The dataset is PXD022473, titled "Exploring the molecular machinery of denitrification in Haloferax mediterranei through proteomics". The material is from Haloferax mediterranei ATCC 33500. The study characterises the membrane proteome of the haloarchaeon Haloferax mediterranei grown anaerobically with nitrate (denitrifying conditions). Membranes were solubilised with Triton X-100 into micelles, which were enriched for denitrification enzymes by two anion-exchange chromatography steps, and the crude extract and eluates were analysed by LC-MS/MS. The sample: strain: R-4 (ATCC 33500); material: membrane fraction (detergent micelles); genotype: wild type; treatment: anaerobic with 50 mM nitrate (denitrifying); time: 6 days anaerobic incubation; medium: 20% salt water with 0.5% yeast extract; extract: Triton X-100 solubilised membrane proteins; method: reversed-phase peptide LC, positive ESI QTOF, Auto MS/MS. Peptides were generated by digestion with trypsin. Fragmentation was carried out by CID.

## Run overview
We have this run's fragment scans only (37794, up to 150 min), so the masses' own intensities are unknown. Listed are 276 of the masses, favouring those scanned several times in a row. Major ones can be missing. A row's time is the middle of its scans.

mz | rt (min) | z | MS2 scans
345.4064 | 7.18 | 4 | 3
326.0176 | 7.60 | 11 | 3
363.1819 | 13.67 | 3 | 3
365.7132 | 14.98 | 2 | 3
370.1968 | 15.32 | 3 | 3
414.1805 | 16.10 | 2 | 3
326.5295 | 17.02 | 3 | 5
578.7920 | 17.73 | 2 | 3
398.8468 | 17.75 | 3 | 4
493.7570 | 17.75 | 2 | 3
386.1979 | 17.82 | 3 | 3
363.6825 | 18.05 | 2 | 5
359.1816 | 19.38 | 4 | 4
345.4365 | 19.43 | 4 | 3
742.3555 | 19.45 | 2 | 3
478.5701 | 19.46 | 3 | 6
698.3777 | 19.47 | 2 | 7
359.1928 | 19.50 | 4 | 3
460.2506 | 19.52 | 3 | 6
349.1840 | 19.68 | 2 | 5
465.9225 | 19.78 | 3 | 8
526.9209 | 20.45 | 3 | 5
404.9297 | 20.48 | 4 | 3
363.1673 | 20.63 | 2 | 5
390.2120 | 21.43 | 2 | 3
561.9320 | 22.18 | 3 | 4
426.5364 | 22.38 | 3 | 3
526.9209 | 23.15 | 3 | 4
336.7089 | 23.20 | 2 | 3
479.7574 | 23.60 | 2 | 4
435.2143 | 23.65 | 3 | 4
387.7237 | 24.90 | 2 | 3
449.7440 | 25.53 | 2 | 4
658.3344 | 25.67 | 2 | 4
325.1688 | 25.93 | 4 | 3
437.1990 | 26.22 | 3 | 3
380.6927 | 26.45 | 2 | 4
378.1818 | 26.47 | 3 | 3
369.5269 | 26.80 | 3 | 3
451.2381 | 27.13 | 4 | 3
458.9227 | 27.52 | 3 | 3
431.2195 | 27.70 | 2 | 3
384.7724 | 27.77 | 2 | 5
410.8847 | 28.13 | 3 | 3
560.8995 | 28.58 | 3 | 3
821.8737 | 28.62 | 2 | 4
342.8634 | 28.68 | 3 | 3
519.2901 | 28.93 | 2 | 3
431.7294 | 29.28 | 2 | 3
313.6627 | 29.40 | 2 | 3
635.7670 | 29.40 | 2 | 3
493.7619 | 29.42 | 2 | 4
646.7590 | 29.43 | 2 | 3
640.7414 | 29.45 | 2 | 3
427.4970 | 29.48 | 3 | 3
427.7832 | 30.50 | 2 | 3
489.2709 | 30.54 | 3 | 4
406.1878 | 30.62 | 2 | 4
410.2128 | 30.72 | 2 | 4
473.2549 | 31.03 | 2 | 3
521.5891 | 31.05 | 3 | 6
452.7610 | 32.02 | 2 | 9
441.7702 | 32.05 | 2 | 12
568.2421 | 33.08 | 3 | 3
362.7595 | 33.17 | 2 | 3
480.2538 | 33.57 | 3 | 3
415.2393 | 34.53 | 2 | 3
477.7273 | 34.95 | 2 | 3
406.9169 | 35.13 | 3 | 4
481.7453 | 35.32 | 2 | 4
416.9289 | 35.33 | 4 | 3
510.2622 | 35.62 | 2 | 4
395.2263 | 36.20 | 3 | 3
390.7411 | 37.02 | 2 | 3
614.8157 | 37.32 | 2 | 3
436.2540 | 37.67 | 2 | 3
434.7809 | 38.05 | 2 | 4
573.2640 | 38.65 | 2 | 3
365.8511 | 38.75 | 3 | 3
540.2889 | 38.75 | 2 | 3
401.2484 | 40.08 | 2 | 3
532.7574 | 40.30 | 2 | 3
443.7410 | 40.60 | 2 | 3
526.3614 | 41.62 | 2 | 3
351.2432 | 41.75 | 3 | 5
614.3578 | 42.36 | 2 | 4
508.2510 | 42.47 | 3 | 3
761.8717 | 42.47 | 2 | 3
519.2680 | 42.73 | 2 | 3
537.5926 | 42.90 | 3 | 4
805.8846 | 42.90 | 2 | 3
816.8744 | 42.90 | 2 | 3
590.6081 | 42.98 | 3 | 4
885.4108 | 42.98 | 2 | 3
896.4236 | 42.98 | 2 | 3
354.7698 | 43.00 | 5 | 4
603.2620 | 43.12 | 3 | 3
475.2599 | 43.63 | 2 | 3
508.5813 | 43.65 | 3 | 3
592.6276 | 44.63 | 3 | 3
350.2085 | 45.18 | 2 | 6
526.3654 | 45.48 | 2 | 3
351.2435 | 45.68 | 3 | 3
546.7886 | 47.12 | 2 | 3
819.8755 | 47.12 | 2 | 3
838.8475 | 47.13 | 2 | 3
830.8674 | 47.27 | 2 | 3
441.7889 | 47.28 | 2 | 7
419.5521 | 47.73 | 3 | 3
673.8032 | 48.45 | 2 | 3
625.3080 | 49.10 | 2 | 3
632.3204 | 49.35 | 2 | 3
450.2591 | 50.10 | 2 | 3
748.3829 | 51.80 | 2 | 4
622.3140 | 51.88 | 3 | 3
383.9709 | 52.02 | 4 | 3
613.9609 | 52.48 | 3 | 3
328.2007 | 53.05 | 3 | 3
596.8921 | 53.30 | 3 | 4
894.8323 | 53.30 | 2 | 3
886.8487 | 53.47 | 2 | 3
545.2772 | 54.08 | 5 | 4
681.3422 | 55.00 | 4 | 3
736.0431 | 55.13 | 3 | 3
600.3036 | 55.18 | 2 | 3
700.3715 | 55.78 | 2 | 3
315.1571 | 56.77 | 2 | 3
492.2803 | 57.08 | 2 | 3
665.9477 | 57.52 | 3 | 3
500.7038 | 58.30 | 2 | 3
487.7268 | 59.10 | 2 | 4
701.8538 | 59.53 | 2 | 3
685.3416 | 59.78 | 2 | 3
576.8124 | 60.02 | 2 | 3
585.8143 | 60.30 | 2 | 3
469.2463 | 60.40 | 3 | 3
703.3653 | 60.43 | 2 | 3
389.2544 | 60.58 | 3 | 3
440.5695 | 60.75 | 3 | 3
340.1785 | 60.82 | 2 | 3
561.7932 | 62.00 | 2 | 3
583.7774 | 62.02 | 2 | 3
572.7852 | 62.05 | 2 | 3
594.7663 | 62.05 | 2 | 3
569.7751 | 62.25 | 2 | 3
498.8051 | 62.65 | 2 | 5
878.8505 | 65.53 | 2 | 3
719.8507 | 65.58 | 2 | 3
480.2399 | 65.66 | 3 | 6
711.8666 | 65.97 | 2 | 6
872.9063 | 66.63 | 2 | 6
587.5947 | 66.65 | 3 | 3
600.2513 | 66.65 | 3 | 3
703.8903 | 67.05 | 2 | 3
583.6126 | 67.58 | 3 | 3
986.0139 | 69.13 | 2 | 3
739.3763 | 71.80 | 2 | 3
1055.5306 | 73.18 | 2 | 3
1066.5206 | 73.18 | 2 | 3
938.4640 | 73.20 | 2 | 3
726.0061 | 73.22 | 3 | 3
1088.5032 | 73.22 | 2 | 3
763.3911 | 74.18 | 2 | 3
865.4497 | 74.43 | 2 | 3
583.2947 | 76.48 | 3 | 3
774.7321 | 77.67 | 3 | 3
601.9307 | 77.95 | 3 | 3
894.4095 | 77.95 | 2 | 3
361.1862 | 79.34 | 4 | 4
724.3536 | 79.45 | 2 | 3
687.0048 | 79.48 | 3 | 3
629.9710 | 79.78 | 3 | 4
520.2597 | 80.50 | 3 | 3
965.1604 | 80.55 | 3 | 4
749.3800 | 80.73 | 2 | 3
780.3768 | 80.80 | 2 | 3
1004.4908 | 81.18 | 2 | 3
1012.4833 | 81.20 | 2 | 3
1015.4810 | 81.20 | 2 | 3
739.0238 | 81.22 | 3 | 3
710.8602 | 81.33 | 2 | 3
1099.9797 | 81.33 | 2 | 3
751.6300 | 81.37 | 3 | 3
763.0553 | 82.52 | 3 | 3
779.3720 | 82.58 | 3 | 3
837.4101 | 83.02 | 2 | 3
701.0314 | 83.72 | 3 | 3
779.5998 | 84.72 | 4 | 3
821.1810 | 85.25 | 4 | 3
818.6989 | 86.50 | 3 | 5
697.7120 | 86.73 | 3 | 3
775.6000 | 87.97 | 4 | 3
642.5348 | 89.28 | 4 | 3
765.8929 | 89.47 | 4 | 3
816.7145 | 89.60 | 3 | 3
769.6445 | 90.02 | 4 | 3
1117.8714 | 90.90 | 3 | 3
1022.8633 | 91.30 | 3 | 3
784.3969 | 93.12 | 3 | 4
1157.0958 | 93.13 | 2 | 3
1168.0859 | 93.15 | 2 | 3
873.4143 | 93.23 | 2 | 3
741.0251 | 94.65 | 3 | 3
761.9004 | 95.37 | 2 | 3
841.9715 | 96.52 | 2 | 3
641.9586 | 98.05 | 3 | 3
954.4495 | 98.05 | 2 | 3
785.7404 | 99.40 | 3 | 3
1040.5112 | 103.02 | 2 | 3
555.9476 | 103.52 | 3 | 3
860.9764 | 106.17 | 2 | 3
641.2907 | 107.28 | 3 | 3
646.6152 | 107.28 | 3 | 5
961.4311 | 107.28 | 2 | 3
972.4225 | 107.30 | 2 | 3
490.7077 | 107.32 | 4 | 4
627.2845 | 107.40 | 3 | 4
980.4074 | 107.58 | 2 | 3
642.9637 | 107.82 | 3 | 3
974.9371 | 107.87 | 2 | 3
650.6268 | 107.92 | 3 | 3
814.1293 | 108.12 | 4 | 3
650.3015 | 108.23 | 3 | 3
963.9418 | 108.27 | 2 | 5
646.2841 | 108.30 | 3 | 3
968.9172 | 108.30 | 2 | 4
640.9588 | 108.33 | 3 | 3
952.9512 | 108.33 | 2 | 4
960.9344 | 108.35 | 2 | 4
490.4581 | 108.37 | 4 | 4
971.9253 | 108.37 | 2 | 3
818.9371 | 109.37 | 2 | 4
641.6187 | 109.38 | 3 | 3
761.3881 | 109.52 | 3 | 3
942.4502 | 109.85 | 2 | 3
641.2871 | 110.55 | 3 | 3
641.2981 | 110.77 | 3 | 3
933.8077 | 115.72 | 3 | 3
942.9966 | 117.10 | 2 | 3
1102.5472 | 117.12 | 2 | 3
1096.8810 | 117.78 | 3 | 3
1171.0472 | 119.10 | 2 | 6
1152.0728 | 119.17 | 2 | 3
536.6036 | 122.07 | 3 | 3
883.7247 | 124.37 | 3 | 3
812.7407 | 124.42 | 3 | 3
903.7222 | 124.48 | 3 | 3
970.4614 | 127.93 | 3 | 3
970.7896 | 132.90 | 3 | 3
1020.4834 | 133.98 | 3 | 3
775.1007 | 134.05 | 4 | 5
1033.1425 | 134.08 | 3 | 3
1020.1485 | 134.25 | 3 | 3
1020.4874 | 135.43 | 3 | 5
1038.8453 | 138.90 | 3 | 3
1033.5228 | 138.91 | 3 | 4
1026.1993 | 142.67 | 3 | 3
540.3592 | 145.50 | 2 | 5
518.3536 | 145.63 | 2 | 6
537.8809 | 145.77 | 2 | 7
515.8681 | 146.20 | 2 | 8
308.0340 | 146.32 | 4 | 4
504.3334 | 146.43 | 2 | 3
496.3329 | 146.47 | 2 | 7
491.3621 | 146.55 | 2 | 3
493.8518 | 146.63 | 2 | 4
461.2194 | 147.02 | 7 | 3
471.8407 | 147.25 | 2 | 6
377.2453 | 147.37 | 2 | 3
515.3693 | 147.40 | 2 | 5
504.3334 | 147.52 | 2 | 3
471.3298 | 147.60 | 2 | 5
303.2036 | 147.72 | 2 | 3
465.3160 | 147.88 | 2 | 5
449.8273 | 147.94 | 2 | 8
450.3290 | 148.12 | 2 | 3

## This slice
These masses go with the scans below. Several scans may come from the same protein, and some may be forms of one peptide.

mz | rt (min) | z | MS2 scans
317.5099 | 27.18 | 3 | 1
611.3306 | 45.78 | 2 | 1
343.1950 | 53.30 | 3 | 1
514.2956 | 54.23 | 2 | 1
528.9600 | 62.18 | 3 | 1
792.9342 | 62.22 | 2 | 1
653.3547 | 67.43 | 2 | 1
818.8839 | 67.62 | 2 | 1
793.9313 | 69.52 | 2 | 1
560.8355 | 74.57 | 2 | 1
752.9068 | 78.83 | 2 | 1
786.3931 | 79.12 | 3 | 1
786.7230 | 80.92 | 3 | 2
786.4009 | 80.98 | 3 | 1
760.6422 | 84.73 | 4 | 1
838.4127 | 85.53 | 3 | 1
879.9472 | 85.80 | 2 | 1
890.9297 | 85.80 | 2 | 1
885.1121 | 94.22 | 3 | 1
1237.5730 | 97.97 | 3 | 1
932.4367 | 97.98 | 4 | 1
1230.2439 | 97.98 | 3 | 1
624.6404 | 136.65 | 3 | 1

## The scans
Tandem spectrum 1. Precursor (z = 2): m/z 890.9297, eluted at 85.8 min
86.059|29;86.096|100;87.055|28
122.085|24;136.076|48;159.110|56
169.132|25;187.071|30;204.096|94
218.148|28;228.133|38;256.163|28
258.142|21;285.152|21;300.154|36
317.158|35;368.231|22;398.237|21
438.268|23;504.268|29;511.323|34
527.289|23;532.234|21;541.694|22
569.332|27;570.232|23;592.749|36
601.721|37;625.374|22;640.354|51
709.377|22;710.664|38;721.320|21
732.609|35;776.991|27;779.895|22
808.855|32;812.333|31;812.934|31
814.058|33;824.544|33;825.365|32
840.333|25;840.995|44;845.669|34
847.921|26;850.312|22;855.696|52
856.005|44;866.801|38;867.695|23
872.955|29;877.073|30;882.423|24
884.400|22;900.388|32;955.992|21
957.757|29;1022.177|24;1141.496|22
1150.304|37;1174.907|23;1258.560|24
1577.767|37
Annotation: 204.096 is y2 +NA, 1141.496 is y10, 256.163 is b3 +AAI, 398.237 is b5 +AA, 511.323 is b6 +L, 640.354 is b7 +E, 1577.767 is b15, 187.071 is y2-NH3, 300.154 is y3-NH3, 709.377 is b8-H2O, 882.423 is prec-NH3^2, 86.096 is Imm-L/I, 87.055 is Imm-N
Call: AAIAALESLEQTDELNA and a sodium ion in place of a proton (+21.982 Da), position not fixed by the fragments
Posterior probability: 0.40

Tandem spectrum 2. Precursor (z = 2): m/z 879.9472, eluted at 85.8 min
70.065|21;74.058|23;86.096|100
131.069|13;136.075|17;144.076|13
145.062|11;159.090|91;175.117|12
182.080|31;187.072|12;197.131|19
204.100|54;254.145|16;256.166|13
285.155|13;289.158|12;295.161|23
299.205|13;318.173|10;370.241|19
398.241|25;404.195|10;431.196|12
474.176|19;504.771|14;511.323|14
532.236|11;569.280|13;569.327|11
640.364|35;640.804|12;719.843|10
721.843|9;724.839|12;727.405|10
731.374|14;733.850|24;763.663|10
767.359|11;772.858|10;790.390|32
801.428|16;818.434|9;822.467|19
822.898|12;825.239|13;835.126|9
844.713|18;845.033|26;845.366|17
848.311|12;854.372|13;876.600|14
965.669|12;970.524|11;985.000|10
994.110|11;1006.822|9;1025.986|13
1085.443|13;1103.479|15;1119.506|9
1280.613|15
Annotation: 204.100 is y2 +NA, 1119.506 is y10, 256.166 is b3 +AAI, 398.241 is b5 +AA, 511.323 is b6 +L, 640.364 is b7 +E, 727.405 is b8 +S, 187.072 is y2-NH3, 822.467 is b9-H2O, 86.096 is Imm-L/I
Call: AAIAALESLEQTDELNA
Posterior probability: 0.90

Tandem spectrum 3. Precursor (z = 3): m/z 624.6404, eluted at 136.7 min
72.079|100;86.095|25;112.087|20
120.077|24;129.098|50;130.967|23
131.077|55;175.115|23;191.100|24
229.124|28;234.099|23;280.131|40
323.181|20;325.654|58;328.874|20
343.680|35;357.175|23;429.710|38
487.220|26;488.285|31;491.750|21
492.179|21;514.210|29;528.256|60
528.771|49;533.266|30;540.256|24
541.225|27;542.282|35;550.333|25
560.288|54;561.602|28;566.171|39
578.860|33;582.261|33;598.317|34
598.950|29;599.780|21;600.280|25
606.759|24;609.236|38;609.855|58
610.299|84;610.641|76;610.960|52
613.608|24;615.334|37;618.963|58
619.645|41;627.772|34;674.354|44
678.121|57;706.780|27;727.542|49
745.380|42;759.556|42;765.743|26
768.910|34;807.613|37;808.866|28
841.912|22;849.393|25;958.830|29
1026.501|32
Annotation: no assignments
Call: none found

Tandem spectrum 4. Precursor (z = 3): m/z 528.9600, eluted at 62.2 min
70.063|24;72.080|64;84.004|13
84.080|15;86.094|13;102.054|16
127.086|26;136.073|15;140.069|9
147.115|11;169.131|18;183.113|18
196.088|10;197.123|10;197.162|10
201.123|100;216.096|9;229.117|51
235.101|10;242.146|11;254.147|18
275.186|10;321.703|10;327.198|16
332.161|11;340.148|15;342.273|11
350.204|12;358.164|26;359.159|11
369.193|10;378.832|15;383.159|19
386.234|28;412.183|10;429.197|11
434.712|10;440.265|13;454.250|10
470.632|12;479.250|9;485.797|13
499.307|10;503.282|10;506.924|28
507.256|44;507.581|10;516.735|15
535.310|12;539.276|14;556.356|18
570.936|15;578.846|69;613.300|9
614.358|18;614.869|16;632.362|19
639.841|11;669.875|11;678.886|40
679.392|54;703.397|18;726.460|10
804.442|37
Annotation: 556.356 is y5, 726.460 is y7 +AV, 578.846 is y11^2, 614.358 is y12^2 +A, 678.886 is y13^2 +E, 229.117 is b2 +DL, 358.164 is b3 +E, 429.197 is b4 +A, 440.265 is y4-NH3, 669.875 is y13-H2O^2, 340.148 is b3-H2O, 201.123 is a2, 332.161 is internal-PAY, 70.063 is Imm-P, 72.080 is Imm-V, 84.080 is Imm-K-NH3, 86.094 is Imm-L/I, 102.054 is Imm-E, 136.073 is Imm-Y, 679.392 is y13^2 iso1
Call: DLEAPAYVAVVGKPR
Posterior probability: 0.90

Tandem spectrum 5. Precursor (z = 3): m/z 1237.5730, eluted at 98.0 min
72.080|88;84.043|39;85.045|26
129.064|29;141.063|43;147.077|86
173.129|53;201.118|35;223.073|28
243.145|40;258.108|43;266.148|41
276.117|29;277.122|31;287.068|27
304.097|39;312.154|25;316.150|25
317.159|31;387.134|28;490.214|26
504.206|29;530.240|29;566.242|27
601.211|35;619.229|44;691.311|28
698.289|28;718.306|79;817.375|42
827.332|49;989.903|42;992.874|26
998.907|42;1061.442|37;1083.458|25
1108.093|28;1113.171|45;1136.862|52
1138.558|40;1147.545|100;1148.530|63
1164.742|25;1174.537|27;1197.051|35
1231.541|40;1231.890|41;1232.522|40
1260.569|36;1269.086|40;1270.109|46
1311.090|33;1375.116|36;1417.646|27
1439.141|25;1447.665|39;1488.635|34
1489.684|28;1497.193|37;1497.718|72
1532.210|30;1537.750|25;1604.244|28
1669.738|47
Annotation: 147.077 is y1 +Q, 276.117 is y2 +E, 698.289 is y6, 827.332 is y7 +E, 1138.558 is y10 +VVL, 1147.545 is y21^2, 1197.051 is y22^2 +V, 1269.086 is y24^2 +GS, 1447.665 is y27^2 +EDI, 1497.193 is y28^2 +V, 1604.244 is y30^2 +DV, 1669.738 is y31^2 +M, 201.118 is b2 +VT, 316.150 is b3 +D, 504.206 is b5 +GM, 619.229 is b6 +D, 718.306 is b7 +V, 817.375 is b8 +V, 1061.442 is b10 +ED, 1174.537 is b11 +I, 1231.541 is b12 +G, 1417.646 is b14 +SV, 129.064 is y1-H2O, 258.108 is y2-H2O, 1260.569 is y24-NH3^2, 1439.141 is y27-NH3^2, 1537.750 is y29-H2O^2, 173.129 is a2, 1231.890 is prec-NH3^3, 72.080 is Imm-V, 84.043 is Imm-E-H2O
Call: VTDGMDVVEDIGSVPTDSNDKPVSDVVLESVDVEQ, carrying a sodium ion in place of a proton (+21.982 Da) at an undetermined site
Posterior probability: 0.40

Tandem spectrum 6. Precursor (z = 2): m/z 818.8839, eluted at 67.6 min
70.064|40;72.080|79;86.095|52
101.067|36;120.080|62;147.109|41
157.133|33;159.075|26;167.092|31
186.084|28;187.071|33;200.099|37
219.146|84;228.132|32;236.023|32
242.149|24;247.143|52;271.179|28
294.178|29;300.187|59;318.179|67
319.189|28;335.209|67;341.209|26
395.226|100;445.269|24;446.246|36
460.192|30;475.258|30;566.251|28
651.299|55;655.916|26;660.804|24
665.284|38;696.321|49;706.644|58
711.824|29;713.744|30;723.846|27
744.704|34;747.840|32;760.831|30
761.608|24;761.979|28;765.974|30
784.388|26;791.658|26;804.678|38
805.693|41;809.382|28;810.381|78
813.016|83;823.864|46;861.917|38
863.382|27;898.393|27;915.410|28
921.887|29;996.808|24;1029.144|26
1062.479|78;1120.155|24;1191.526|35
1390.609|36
Annotation: 294.178 is y2 +FK, 395.226 is y3 +T, 915.410 is y8, 1062.479 is y9 +F, 1191.526 is y10 +E, 1390.609 is y12 +AQ, 247.143 is b2 +VF, 318.179 is b3 +A, 446.246 is b4 +Q, 898.393 is y8-NH3, 651.299 is y11-H2O^2, 760.831 is y13-NH3^2, 219.146 is a2, 810.381 is prec-NH3^2, 72.080 is Imm-V, 120.080 is Imm-F
Call: VFAQEFNDAGYTFK
Posterior probability: 0.99

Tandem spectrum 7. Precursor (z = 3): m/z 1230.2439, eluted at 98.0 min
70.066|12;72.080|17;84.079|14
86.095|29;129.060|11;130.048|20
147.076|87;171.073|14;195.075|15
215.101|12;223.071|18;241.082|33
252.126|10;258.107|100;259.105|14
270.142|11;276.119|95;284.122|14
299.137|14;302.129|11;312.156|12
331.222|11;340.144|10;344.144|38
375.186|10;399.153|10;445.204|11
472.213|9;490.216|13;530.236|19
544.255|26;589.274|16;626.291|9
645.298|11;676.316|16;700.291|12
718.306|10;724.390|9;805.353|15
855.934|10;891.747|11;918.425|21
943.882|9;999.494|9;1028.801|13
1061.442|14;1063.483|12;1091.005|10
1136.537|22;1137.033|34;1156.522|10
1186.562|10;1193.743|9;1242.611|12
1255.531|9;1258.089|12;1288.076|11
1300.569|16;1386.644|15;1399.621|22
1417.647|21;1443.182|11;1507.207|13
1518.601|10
Annotation: 147.076 is y1 +Q, 276.119 is y2 +E, 375.186 is y3 +V, 490.216 is y4 +D, 589.274 is y5 +V, 676.316 is y6 +S, 805.353 is y7 +E, 918.425 is y8 +L, 1258.089 is y24^2, 718.306 is b7, 1061.442 is b10 +VED, 1417.647 is b14, 1507.207 is b29^2, 130.048 is y1-NH3, 258.107 is y2-H2O, 999.494 is y9-H2O, 700.291 is b7-H2O, 1156.522 is b11-H2O, 1300.569 is b13-H2O, 1399.621 is b14-H2O, 215.101 is internal-DV, 344.144 is internal-VED, 445.204 is internal-SNDK, 70.066 is Imm-P, 72.080 is Imm-V, 84.079 is Imm-K-NH3, 86.095 is Imm-L/I
Call: VTDGMDVVEDIGSVPTDSNDKPVSDVVLESVDVEQ
Posterior probability: 0.90

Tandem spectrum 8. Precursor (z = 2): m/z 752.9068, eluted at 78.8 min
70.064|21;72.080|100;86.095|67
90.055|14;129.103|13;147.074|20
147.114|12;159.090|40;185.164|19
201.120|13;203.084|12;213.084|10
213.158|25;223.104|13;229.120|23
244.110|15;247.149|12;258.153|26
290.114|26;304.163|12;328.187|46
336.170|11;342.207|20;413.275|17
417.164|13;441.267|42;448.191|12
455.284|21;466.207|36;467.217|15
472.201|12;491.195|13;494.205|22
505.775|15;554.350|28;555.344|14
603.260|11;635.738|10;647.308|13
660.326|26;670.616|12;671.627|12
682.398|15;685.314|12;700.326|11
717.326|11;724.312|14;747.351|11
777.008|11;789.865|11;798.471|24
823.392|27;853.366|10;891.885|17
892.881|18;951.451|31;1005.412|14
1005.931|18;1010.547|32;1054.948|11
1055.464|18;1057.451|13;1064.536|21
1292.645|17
Annotation: 304.163 is y2 +ER, 660.326 is y5 +ENI, 823.392 is y6 +Y, 951.451 is y7 +Q, 1064.536 is y8 +L, 1292.645 is y10 +DI, 213.158 is b2 +VL, 328.187 is b3 +D, 441.267 is b4 +I, 554.350 is b5 +L, 467.217 is y7-H2O^2, 185.164 is a2, 413.275 is a4, 455.284 is internal-LDIL, 72.080 is Imm-V, 86.095 is Imm-L/I
Call: VLDILQYENIER
Posterior probability: 0.99

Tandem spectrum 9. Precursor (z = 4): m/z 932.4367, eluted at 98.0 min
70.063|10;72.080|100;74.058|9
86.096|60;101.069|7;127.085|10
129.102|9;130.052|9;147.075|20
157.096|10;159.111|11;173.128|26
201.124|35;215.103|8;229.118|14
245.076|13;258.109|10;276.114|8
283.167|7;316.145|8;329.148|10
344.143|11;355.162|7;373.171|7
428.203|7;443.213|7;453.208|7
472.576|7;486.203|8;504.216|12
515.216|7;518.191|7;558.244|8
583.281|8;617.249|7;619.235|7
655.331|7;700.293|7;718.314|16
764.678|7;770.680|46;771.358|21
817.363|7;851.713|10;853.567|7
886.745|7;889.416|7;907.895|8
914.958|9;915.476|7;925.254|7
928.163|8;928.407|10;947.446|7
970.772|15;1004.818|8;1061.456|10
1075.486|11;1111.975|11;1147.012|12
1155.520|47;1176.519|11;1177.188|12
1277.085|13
Annotation: 147.075 is y1 +Q, 276.114 is y2 +E, 1155.520 is y21^2, 1277.085 is y24^2 +GSV, 201.124 is b2 +VT, 316.145 is b3 +D, 373.171 is b4 +G, 504.216 is b5 +M, 619.235 is b6 +D, 718.314 is b7 +V, 817.363 is b8 +V, 1061.456 is b10 +ED, 130.052 is y1-NH3, 258.109 is y2-H2O, 889.416 is y16-H2O^2, 1147.012 is y21-NH3^2, 355.162 is b4-H2O, 486.203 is b5-H2O, 700.293 is b7-H2O, 928.407 is b9-H2O, 173.128 is a2, 928.163 is prec-NH3^4, 215.103 is internal-DV, 229.118 is internal-VE, 245.076 is internal-ED, 344.143 is internal-VED, 443.213 is internal-DVVE, 70.063 is Imm-P, 72.080 is Imm-V, 86.096 is Imm-L/I
Call: VTDGMDVVEDIGSVPTDSNDKPVSDVVLESVDVEQ + a calcium ion in place of two protons (+37.947 Da) (site open)
Posterior probability: 0.40

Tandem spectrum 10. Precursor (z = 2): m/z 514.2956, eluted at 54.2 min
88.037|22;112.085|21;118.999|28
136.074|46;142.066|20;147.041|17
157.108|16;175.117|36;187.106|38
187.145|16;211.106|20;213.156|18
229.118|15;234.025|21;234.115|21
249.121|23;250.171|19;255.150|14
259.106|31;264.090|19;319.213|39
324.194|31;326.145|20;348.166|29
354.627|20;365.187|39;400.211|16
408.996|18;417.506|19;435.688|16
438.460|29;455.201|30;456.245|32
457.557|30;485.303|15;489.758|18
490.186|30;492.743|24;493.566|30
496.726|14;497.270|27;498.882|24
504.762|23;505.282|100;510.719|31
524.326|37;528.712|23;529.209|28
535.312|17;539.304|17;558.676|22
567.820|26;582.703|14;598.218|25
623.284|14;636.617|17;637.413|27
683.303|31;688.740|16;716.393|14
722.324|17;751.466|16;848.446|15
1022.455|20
Annotation: 175.117 is y1 +R, 524.326 is y4 +HIV, 637.413 is y5 +L, 319.213 is y5^2, 751.466 is y6 +N, 157.108 is y1-H2O, 259.106 is b2-H2O, 623.284 is b5-H2O, 249.121 is a2, 505.282 is prec-H2O^2, 112.085 is Imm-R-NH3
Call: EFNLHIVR
Posterior probability: 0.90

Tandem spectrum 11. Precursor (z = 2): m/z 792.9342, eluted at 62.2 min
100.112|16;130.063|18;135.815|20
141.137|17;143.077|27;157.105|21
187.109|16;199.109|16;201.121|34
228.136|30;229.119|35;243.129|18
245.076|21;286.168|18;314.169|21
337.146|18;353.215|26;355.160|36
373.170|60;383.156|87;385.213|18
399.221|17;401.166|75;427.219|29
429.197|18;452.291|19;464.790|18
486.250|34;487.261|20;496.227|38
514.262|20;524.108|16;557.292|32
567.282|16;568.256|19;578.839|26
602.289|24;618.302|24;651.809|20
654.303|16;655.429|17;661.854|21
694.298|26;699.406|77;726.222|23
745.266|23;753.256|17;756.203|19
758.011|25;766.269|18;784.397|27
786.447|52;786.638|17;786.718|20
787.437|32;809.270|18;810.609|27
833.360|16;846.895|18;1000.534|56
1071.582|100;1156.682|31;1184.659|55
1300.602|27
Same neutral mass as scan 4, in a different charge state and at about the same time. The peaks in common include that scan's b2, b4 and y11^2.
Annotation: 655.429 is y6, 1156.682 is y11, 578.839 is y11^2, 229.119 is b2 +DL, 429.197 is b4 +EA, 201.121 is a2
Call: DLEAPAYVAVVGKPR
Posterior probability: 0.60

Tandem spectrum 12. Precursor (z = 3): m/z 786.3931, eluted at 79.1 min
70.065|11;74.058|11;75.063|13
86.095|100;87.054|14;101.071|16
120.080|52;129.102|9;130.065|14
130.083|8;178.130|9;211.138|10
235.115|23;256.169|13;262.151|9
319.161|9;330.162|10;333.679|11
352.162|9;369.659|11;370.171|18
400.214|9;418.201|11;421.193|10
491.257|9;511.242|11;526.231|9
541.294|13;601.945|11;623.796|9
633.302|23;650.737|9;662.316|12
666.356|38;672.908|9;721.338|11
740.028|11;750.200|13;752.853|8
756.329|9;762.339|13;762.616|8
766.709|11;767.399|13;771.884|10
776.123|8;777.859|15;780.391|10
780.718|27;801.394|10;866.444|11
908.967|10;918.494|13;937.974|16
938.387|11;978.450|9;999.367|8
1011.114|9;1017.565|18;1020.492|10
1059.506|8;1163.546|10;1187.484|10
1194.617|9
Annotation: 319.161 is y3 +DGK, 666.356 is y6 +PHL, 333.679 is y6^2, 1194.617 is y11, 908.967 is y16^2, 370.171 is b4, 756.329 is b8, 1163.546 is b11 +FFI, 129.102 is y1-H2O, 352.162 is b4-H2O, 780.391 is prec-H2O^3, 780.718 is prec-NH3^3, 70.065 is Imm-P, 86.095 is Imm-L/I, 87.054 is Imm-N, 101.071 is Imm-Q, 120.080 is Imm-F
Call: GPNTNGSQFFITLDAQPHLDGK
Posterior probability: 0.90

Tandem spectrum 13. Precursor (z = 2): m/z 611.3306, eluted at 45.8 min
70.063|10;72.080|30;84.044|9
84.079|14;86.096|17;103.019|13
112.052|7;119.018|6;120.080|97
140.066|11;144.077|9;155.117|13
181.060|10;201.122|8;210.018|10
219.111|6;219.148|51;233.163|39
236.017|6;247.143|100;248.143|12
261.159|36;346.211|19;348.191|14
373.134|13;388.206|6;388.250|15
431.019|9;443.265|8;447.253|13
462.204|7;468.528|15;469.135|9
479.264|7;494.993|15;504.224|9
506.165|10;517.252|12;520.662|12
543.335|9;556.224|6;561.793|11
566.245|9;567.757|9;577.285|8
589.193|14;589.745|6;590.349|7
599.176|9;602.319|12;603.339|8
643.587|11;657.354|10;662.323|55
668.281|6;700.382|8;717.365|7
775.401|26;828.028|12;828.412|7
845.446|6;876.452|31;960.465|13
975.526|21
Annotation: no assignments
Call: not identified

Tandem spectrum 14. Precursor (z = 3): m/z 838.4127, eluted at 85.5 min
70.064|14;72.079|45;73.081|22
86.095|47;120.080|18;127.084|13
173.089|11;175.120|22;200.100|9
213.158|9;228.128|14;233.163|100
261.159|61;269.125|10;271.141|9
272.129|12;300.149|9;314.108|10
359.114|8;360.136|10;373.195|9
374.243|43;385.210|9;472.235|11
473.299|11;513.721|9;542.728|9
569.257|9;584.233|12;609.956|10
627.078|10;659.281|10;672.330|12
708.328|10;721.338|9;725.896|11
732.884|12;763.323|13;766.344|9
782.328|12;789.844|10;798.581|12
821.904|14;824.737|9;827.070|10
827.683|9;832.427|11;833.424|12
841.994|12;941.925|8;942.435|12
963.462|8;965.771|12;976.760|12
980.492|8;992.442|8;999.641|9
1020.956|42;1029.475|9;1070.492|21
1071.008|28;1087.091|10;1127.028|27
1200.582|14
Annotation: 175.120 is y1 +R, 941.925 is y15^2, 992.442 is y16^2 +T, 1020.956 is y17^2 +G, 1070.492 is y18^2 +V, 1127.028 is y19^2 +L, 261.159 is b2 +IF, 374.243 is b3 +L, 233.163 is a2, 213.158 is internal-LV, 472.235 is internal-KEDV, 72.079 is Imm-V, 86.095 is Imm-L/I, 120.080 is Imm-F, 942.435 is y15^2 iso1
Call: IFLVGTLTEKEDVGEDNEYWR
Posterior probability: 0.90

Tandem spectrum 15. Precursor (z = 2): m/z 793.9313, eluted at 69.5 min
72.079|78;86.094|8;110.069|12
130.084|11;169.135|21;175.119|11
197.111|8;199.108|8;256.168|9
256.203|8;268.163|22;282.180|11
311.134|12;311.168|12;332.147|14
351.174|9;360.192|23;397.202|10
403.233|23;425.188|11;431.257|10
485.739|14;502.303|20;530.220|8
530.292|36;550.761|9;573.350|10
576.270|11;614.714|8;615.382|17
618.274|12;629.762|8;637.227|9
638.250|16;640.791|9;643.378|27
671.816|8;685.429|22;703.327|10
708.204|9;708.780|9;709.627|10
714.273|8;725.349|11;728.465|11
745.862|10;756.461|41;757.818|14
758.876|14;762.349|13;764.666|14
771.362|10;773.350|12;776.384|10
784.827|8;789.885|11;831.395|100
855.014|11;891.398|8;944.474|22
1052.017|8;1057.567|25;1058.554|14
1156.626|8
Annotation: 175.119 is y1 +R, 360.192 is y3 +AN, 576.270 is y5 +ES, 831.395 is y8 +PTG, 944.474 is y9 +L, 1057.567 is y10 +L, 1156.626 is y11 +V, 268.163 is b3 +APV, 530.292 is b5 +YV, 643.378 is b6 +L, 756.461 is b7 +L, 502.303 is a5, 615.382 is a6, 728.465 is a7, 199.108 is internal-PT, 685.429 is internal-PVYVLL, 72.079 is Imm-V, 86.094 is Imm-L/I
Call: APVYVLLPTGESANR
Posterior probability: 0.99

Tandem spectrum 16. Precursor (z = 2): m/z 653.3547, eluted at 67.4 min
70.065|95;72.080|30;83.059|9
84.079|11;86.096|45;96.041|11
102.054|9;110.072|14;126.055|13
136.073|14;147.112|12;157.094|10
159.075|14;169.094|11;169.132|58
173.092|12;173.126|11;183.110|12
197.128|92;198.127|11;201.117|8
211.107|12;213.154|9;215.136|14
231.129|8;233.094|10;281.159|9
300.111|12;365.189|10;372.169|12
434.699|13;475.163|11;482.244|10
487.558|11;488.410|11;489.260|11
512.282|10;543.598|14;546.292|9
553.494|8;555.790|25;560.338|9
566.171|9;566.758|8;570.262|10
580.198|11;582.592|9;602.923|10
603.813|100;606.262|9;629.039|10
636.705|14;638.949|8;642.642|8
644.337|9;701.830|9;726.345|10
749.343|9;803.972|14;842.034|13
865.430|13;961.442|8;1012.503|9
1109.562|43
Annotation: 147.112 is y1 +K, 865.430 is y8, 1012.503 is y9 +F, 1109.562 is y10 +P, 603.813 is y11^2 +P, 197.128 is b2 +VP, 512.282 is b5 +PFA, 169.132 is a2, 644.337 is prec-H2O^2, 173.092 is internal-AT, 70.065 is Imm-P, 72.080 is Imm-V, 84.079 is Imm-K-NH3
Call: VPPFATQFGDVK
Posterior probability: 0.90

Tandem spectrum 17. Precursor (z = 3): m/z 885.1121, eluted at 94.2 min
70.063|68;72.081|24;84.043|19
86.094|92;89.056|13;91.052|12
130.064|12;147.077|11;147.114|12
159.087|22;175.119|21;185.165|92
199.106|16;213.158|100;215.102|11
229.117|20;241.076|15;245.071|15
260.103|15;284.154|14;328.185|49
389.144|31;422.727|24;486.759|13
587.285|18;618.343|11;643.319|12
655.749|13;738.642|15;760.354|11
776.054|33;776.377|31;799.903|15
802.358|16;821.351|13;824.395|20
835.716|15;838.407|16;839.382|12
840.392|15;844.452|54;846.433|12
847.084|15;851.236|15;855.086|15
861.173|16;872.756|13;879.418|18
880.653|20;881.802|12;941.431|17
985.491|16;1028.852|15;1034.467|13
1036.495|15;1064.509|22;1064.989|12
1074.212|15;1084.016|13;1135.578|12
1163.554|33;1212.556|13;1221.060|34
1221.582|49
Annotation: no assignments
Call: not identified

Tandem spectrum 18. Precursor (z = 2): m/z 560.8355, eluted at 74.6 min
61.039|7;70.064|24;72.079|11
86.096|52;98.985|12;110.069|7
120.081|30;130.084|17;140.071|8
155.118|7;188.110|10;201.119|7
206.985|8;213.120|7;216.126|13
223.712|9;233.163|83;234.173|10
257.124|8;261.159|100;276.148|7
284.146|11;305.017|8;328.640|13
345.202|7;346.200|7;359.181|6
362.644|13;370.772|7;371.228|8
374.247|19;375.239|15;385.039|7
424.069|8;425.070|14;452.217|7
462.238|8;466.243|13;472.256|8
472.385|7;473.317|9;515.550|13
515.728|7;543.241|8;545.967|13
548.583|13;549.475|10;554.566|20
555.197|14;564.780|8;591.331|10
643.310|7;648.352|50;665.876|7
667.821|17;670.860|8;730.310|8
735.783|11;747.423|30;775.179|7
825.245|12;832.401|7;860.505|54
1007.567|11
Annotation: 591.331 is y5, 648.352 is y6 +G, 747.423 is y7 +V, 860.505 is y8 +L, 1007.567 is y9 +F, 261.159 is b2 +IF, 374.247 is b3 +L, 473.317 is b4 +V, 130.084 is y1-NH3, 233.163 is a2, 371.228 is internal-LVGT, 72.079 is Imm-V, 86.096 is Imm-L/I, 120.081 is Imm-F
Call: IFLVGTLTEK
Posterior probability: 0.99

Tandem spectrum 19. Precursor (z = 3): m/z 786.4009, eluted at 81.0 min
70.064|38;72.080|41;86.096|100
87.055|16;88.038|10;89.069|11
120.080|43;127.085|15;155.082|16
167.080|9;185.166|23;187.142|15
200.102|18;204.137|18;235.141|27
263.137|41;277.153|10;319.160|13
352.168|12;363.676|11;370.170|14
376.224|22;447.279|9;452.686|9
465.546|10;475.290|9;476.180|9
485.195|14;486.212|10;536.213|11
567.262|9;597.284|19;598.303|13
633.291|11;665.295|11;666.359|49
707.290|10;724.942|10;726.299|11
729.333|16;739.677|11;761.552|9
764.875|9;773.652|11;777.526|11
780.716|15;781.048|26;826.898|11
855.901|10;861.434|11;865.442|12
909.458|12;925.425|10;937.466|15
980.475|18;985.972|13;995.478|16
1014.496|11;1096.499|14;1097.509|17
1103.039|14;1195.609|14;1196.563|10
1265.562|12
The same precursor as scan 12, but 2 min later. Recurring here: that scan's b4, y3 and y6.
Annotation: 204.137 is y2 +GK, 319.160 is y3 +D, 666.359 is y6 +PHL, 865.442 is y8 +AQ, 980.475 is y9 +D, 937.466 is y17^2, 155.082 is b2 +GP, 370.170 is b4 +NT, 985.972 is y18-NH3^2, 352.168 is b4-H2O, 1097.509 is b21-NH3^2, 127.085 is a2, 780.716 is prec-NH3^3, 70.064 is Imm-P, 86.096 is Imm-L/I, 87.055 is Imm-N, 88.038 is Imm-D, 120.080 is Imm-F, 781.048 is prec-NH3^3 iso1
Call: GPNTNGSQFFITLDAQPHLDGK
Posterior probability: 0.90
Likely interfering peptide: VYIVDGDVIGAMYR, charge 2, m/z 785.90; its peaks: 263.137 is b2, 376.224 is b3, 475.290 is b4, 861.434 is b8, 1096.499 is y10

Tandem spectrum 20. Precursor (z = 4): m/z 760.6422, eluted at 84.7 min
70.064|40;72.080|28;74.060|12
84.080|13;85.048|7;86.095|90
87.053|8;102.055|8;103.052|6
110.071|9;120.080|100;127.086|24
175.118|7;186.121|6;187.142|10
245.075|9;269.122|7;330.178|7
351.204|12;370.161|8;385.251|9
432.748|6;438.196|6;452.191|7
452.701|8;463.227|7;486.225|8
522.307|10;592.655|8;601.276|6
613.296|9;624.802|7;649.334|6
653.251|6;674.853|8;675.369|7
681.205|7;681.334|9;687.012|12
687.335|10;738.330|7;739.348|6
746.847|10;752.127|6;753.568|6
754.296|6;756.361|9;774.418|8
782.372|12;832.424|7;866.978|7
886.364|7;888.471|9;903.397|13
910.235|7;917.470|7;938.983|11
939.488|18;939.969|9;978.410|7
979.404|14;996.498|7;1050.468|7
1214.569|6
Annotation: 74.060 is y1^2 +K, 351.204 is y3 +FG, 674.853 is y12^2, 774.418 is y14^2 +AQ, 888.471 is y16^2 +LD, 592.655 is y16^3, 938.983 is y17^2 +T, 269.122 is b3 +GPN, 903.397 is b9, 1050.468 is b10 +F, 738.330 is b8-H2O, 886.364 is b9-NH3, 127.086 is a2, 756.361 is prec-NH3^4, 463.227 is internal-PHLD, 70.064 is Imm-P, 72.080 is Imm-V, 84.080 is Imm-K-NH3, 86.095 is Imm-L/I, 110.071 is Imm-H, 120.080 is Imm-F, 939.488 is y17^2 iso1
Call: GPNTNGSQFFITLDAQPHLDGK(+43.01)HAVFGK
Posterior probability: 0.35

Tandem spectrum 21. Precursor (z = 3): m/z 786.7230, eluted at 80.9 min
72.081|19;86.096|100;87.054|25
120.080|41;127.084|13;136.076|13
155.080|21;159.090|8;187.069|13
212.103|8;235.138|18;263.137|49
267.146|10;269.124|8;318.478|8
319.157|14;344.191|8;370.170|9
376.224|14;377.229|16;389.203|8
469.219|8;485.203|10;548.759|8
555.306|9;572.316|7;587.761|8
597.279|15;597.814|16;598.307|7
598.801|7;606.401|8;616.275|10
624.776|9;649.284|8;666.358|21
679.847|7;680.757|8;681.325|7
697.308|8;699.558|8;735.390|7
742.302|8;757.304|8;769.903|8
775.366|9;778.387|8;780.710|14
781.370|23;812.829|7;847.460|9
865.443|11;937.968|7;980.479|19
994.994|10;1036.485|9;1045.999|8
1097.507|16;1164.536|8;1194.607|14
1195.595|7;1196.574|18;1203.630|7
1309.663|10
Annotation: 319.157 is y3 +DGK, 666.358 is y6 +PHL, 865.443 is y8 +AQ, 980.479 is y9 +D, 1194.607 is y11 +TL, 597.814 is y11^2, 994.994 is y18^2, 155.080 is b2 +GP, 269.124 is b3 +N, 370.170 is b4 +T, 485.203 is b5 +N(+0.98), 757.304 is b8 +GSQ, 1164.536 is b11 +FFI, 389.203 is y7-NH3^2, 1097.507 is b21-H2O^2, 780.710 is prec-H2O^3, 212.103 is internal-PN, 86.096 is Imm-L/I, 87.054 is Imm-N, 120.080 is Imm-F
Call: GPNTN(+0.98)GSQFFITLDAQPHLDGK
Posterior probability: 0.45
Close rivals: GPNTNGSQ(+0.98)FFITLDAQPHLDGK [0.30]
These differ only in where the modification sits.

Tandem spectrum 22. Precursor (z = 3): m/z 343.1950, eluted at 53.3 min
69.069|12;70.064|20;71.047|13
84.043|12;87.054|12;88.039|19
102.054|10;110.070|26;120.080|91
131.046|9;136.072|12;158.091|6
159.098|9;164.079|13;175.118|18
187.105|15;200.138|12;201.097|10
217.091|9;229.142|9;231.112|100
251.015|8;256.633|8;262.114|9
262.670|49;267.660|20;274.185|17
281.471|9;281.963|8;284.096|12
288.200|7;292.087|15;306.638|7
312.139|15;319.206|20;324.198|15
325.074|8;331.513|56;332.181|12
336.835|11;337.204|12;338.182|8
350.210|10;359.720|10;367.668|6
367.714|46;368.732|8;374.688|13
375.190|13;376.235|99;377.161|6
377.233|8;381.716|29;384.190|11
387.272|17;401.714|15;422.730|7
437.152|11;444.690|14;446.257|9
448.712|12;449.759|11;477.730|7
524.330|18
The same neutral mass as scan 10, at another charge. Shared peaks include that scan's y1, y4 and y5^2.
Annotation: 175.118 is y1 +R, 274.185 is y2 +V, 387.272 is y3 +I, 524.330 is y4 +H, 262.670 is y4^2, 319.206 is y5^2 +L, 376.235 is y6^2 +N, 449.759 is y7^2 +F, 158.091 is y1-NH3, 367.714 is y6-NH3^2, 102.054 is a1, 87.054 is Imm-N, 110.070 is Imm-H, 120.080 is Imm-F
Call: EFNLHIVR
Posterior probability: 0.99

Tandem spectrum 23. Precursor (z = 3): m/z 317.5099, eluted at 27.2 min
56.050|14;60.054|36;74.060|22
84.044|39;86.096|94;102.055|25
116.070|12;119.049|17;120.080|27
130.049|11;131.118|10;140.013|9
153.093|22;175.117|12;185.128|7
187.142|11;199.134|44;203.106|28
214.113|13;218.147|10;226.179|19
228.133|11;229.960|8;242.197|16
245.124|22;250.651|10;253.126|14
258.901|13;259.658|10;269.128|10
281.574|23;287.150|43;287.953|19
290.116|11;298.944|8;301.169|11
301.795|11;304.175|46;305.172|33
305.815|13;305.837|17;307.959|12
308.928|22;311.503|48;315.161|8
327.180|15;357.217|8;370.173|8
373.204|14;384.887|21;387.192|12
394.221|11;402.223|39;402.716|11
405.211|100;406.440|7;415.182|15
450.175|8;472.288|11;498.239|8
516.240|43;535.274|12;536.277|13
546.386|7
Annotation: 175.117 is y1 +R, 405.211 is y3 +TE, 203.106 is y3^2, 402.223 is y6^2 +RLE, 304.175 is b2 +FR, 387.192 is y3-H2O, 516.240 is y4-H2O, 315.161 is y5-H2O^2, 287.150 is b2-NH3, 311.503 is prec-H2O^3, 74.060 is Imm-T, 84.044 is Imm-E-H2O, 86.096 is Imm-L/I, 102.055 is Imm-E, 120.080 is Imm-F
Call: FRLETER
Posterior probability: 0.70

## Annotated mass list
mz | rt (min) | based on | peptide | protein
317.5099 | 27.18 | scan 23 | FRLETER (uncertain) | Chromosome segregation protein SMC (I3RAM0), if the peptide is right
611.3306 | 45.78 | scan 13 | unknown | -
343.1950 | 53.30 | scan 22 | EFNLHIVR | Chromosome segregation protein SMC (I3RAM0)
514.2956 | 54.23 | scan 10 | EFNLHIVR | Chromosome segregation protein SMC (I3RAM0)
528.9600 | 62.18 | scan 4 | DLEAPAYVAVVGKPR | DNA-binding protein (I3R1A7)
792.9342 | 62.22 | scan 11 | DLEAPAYVAVVGKPR (uncertain) | DNA-binding protein (I3R1A7), if the peptide is right
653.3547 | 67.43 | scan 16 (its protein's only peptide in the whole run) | VPPFATQFGDVK | panB (rests on one peptide)
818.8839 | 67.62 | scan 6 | VFAQEFNDAGYTFK | DNA-binding protein (I3R1A7)
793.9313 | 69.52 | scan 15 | APVYVLLPTGESANR | DNA-binding protein (I3R1A7)
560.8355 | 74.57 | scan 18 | IFLVGTLTEK | DNA-binding protein (I3R1A7)
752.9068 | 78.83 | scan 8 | VLDILQYENIER | Chromosome segregation protein SMC (I3RAM0)
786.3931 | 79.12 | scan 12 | GPNTNGSQFFITLDAQPHLDGK | ppiB
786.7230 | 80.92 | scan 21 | GPNTN(+0.98)GSQFFITLDAQPHLDGK (only a guess) | ppiB, if the peptide is right
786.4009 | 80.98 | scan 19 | GPNTNGSQFFITLDAQPHLDGK | ppiB
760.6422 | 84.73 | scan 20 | GPNTNGSQFFITLDAQPHLDGK(+43.01)HAVFGK (only a guess) | ppiB, if the peptide is right
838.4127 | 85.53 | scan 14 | IFLVGTLTEKEDVGEDNEYWR | DNA-binding protein (I3R1A7)
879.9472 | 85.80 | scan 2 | AAIAALESLEQTDELNA | DNA-binding protein (I3R1A7)
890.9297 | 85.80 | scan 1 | AAIAALESLEQTDELNA with a sodium ion in place of a proton (+21.982 Da) (unlocalised) (only a guess) | DNA-binding protein (I3R1A7), if the peptide is right
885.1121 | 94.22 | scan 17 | unknown | -
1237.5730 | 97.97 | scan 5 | VTDGMDVVEDIGSVPTDSNDKPVSDVVLESVDVEQ, carrying a sodium ion in place of a proton (+21.982 Da) at an undetermined site (only a guess) | ppiB, if the peptide is right
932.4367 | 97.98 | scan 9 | VTDGMDVVEDIGSVPTDSNDKPVSDVVLESVDVEQ + a calcium ion in place of two protons (+37.947 Da) (site open) (only a guess) | ppiB, if the peptide is right
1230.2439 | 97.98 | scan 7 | VTDGMDVVEDIGSVPTDSNDKPVSDVVLESVDVEQ | ppiB
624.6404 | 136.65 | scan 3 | unknown | -

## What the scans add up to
- Scans 2, 4, 6, 14, 15 and 18: 6 peptides of DNA-binding protein (HFX_0278, I3R1A7). These scans cover residues 15-28, 35-70, 97-111 and 180-196 of its 196 residues. Scans 1 and 11 may belong here too.
- Scans 7, 12 and 19: 2 peptides of peptidylprolyl isomerase (ppiB, I3R6V1). These scans cover residues 110-131 and 138-172 of its 172 residues. Scans 5, 9, 20 and 21 may belong here too.
- Scans 8, 10 and 22: 2 peptides of Chromosome segregation protein SMC (HFX_6156, I3RAM0). These scans cover residues 506-517 and 538-545 of its 638 residues. Scan 23 may belong here too.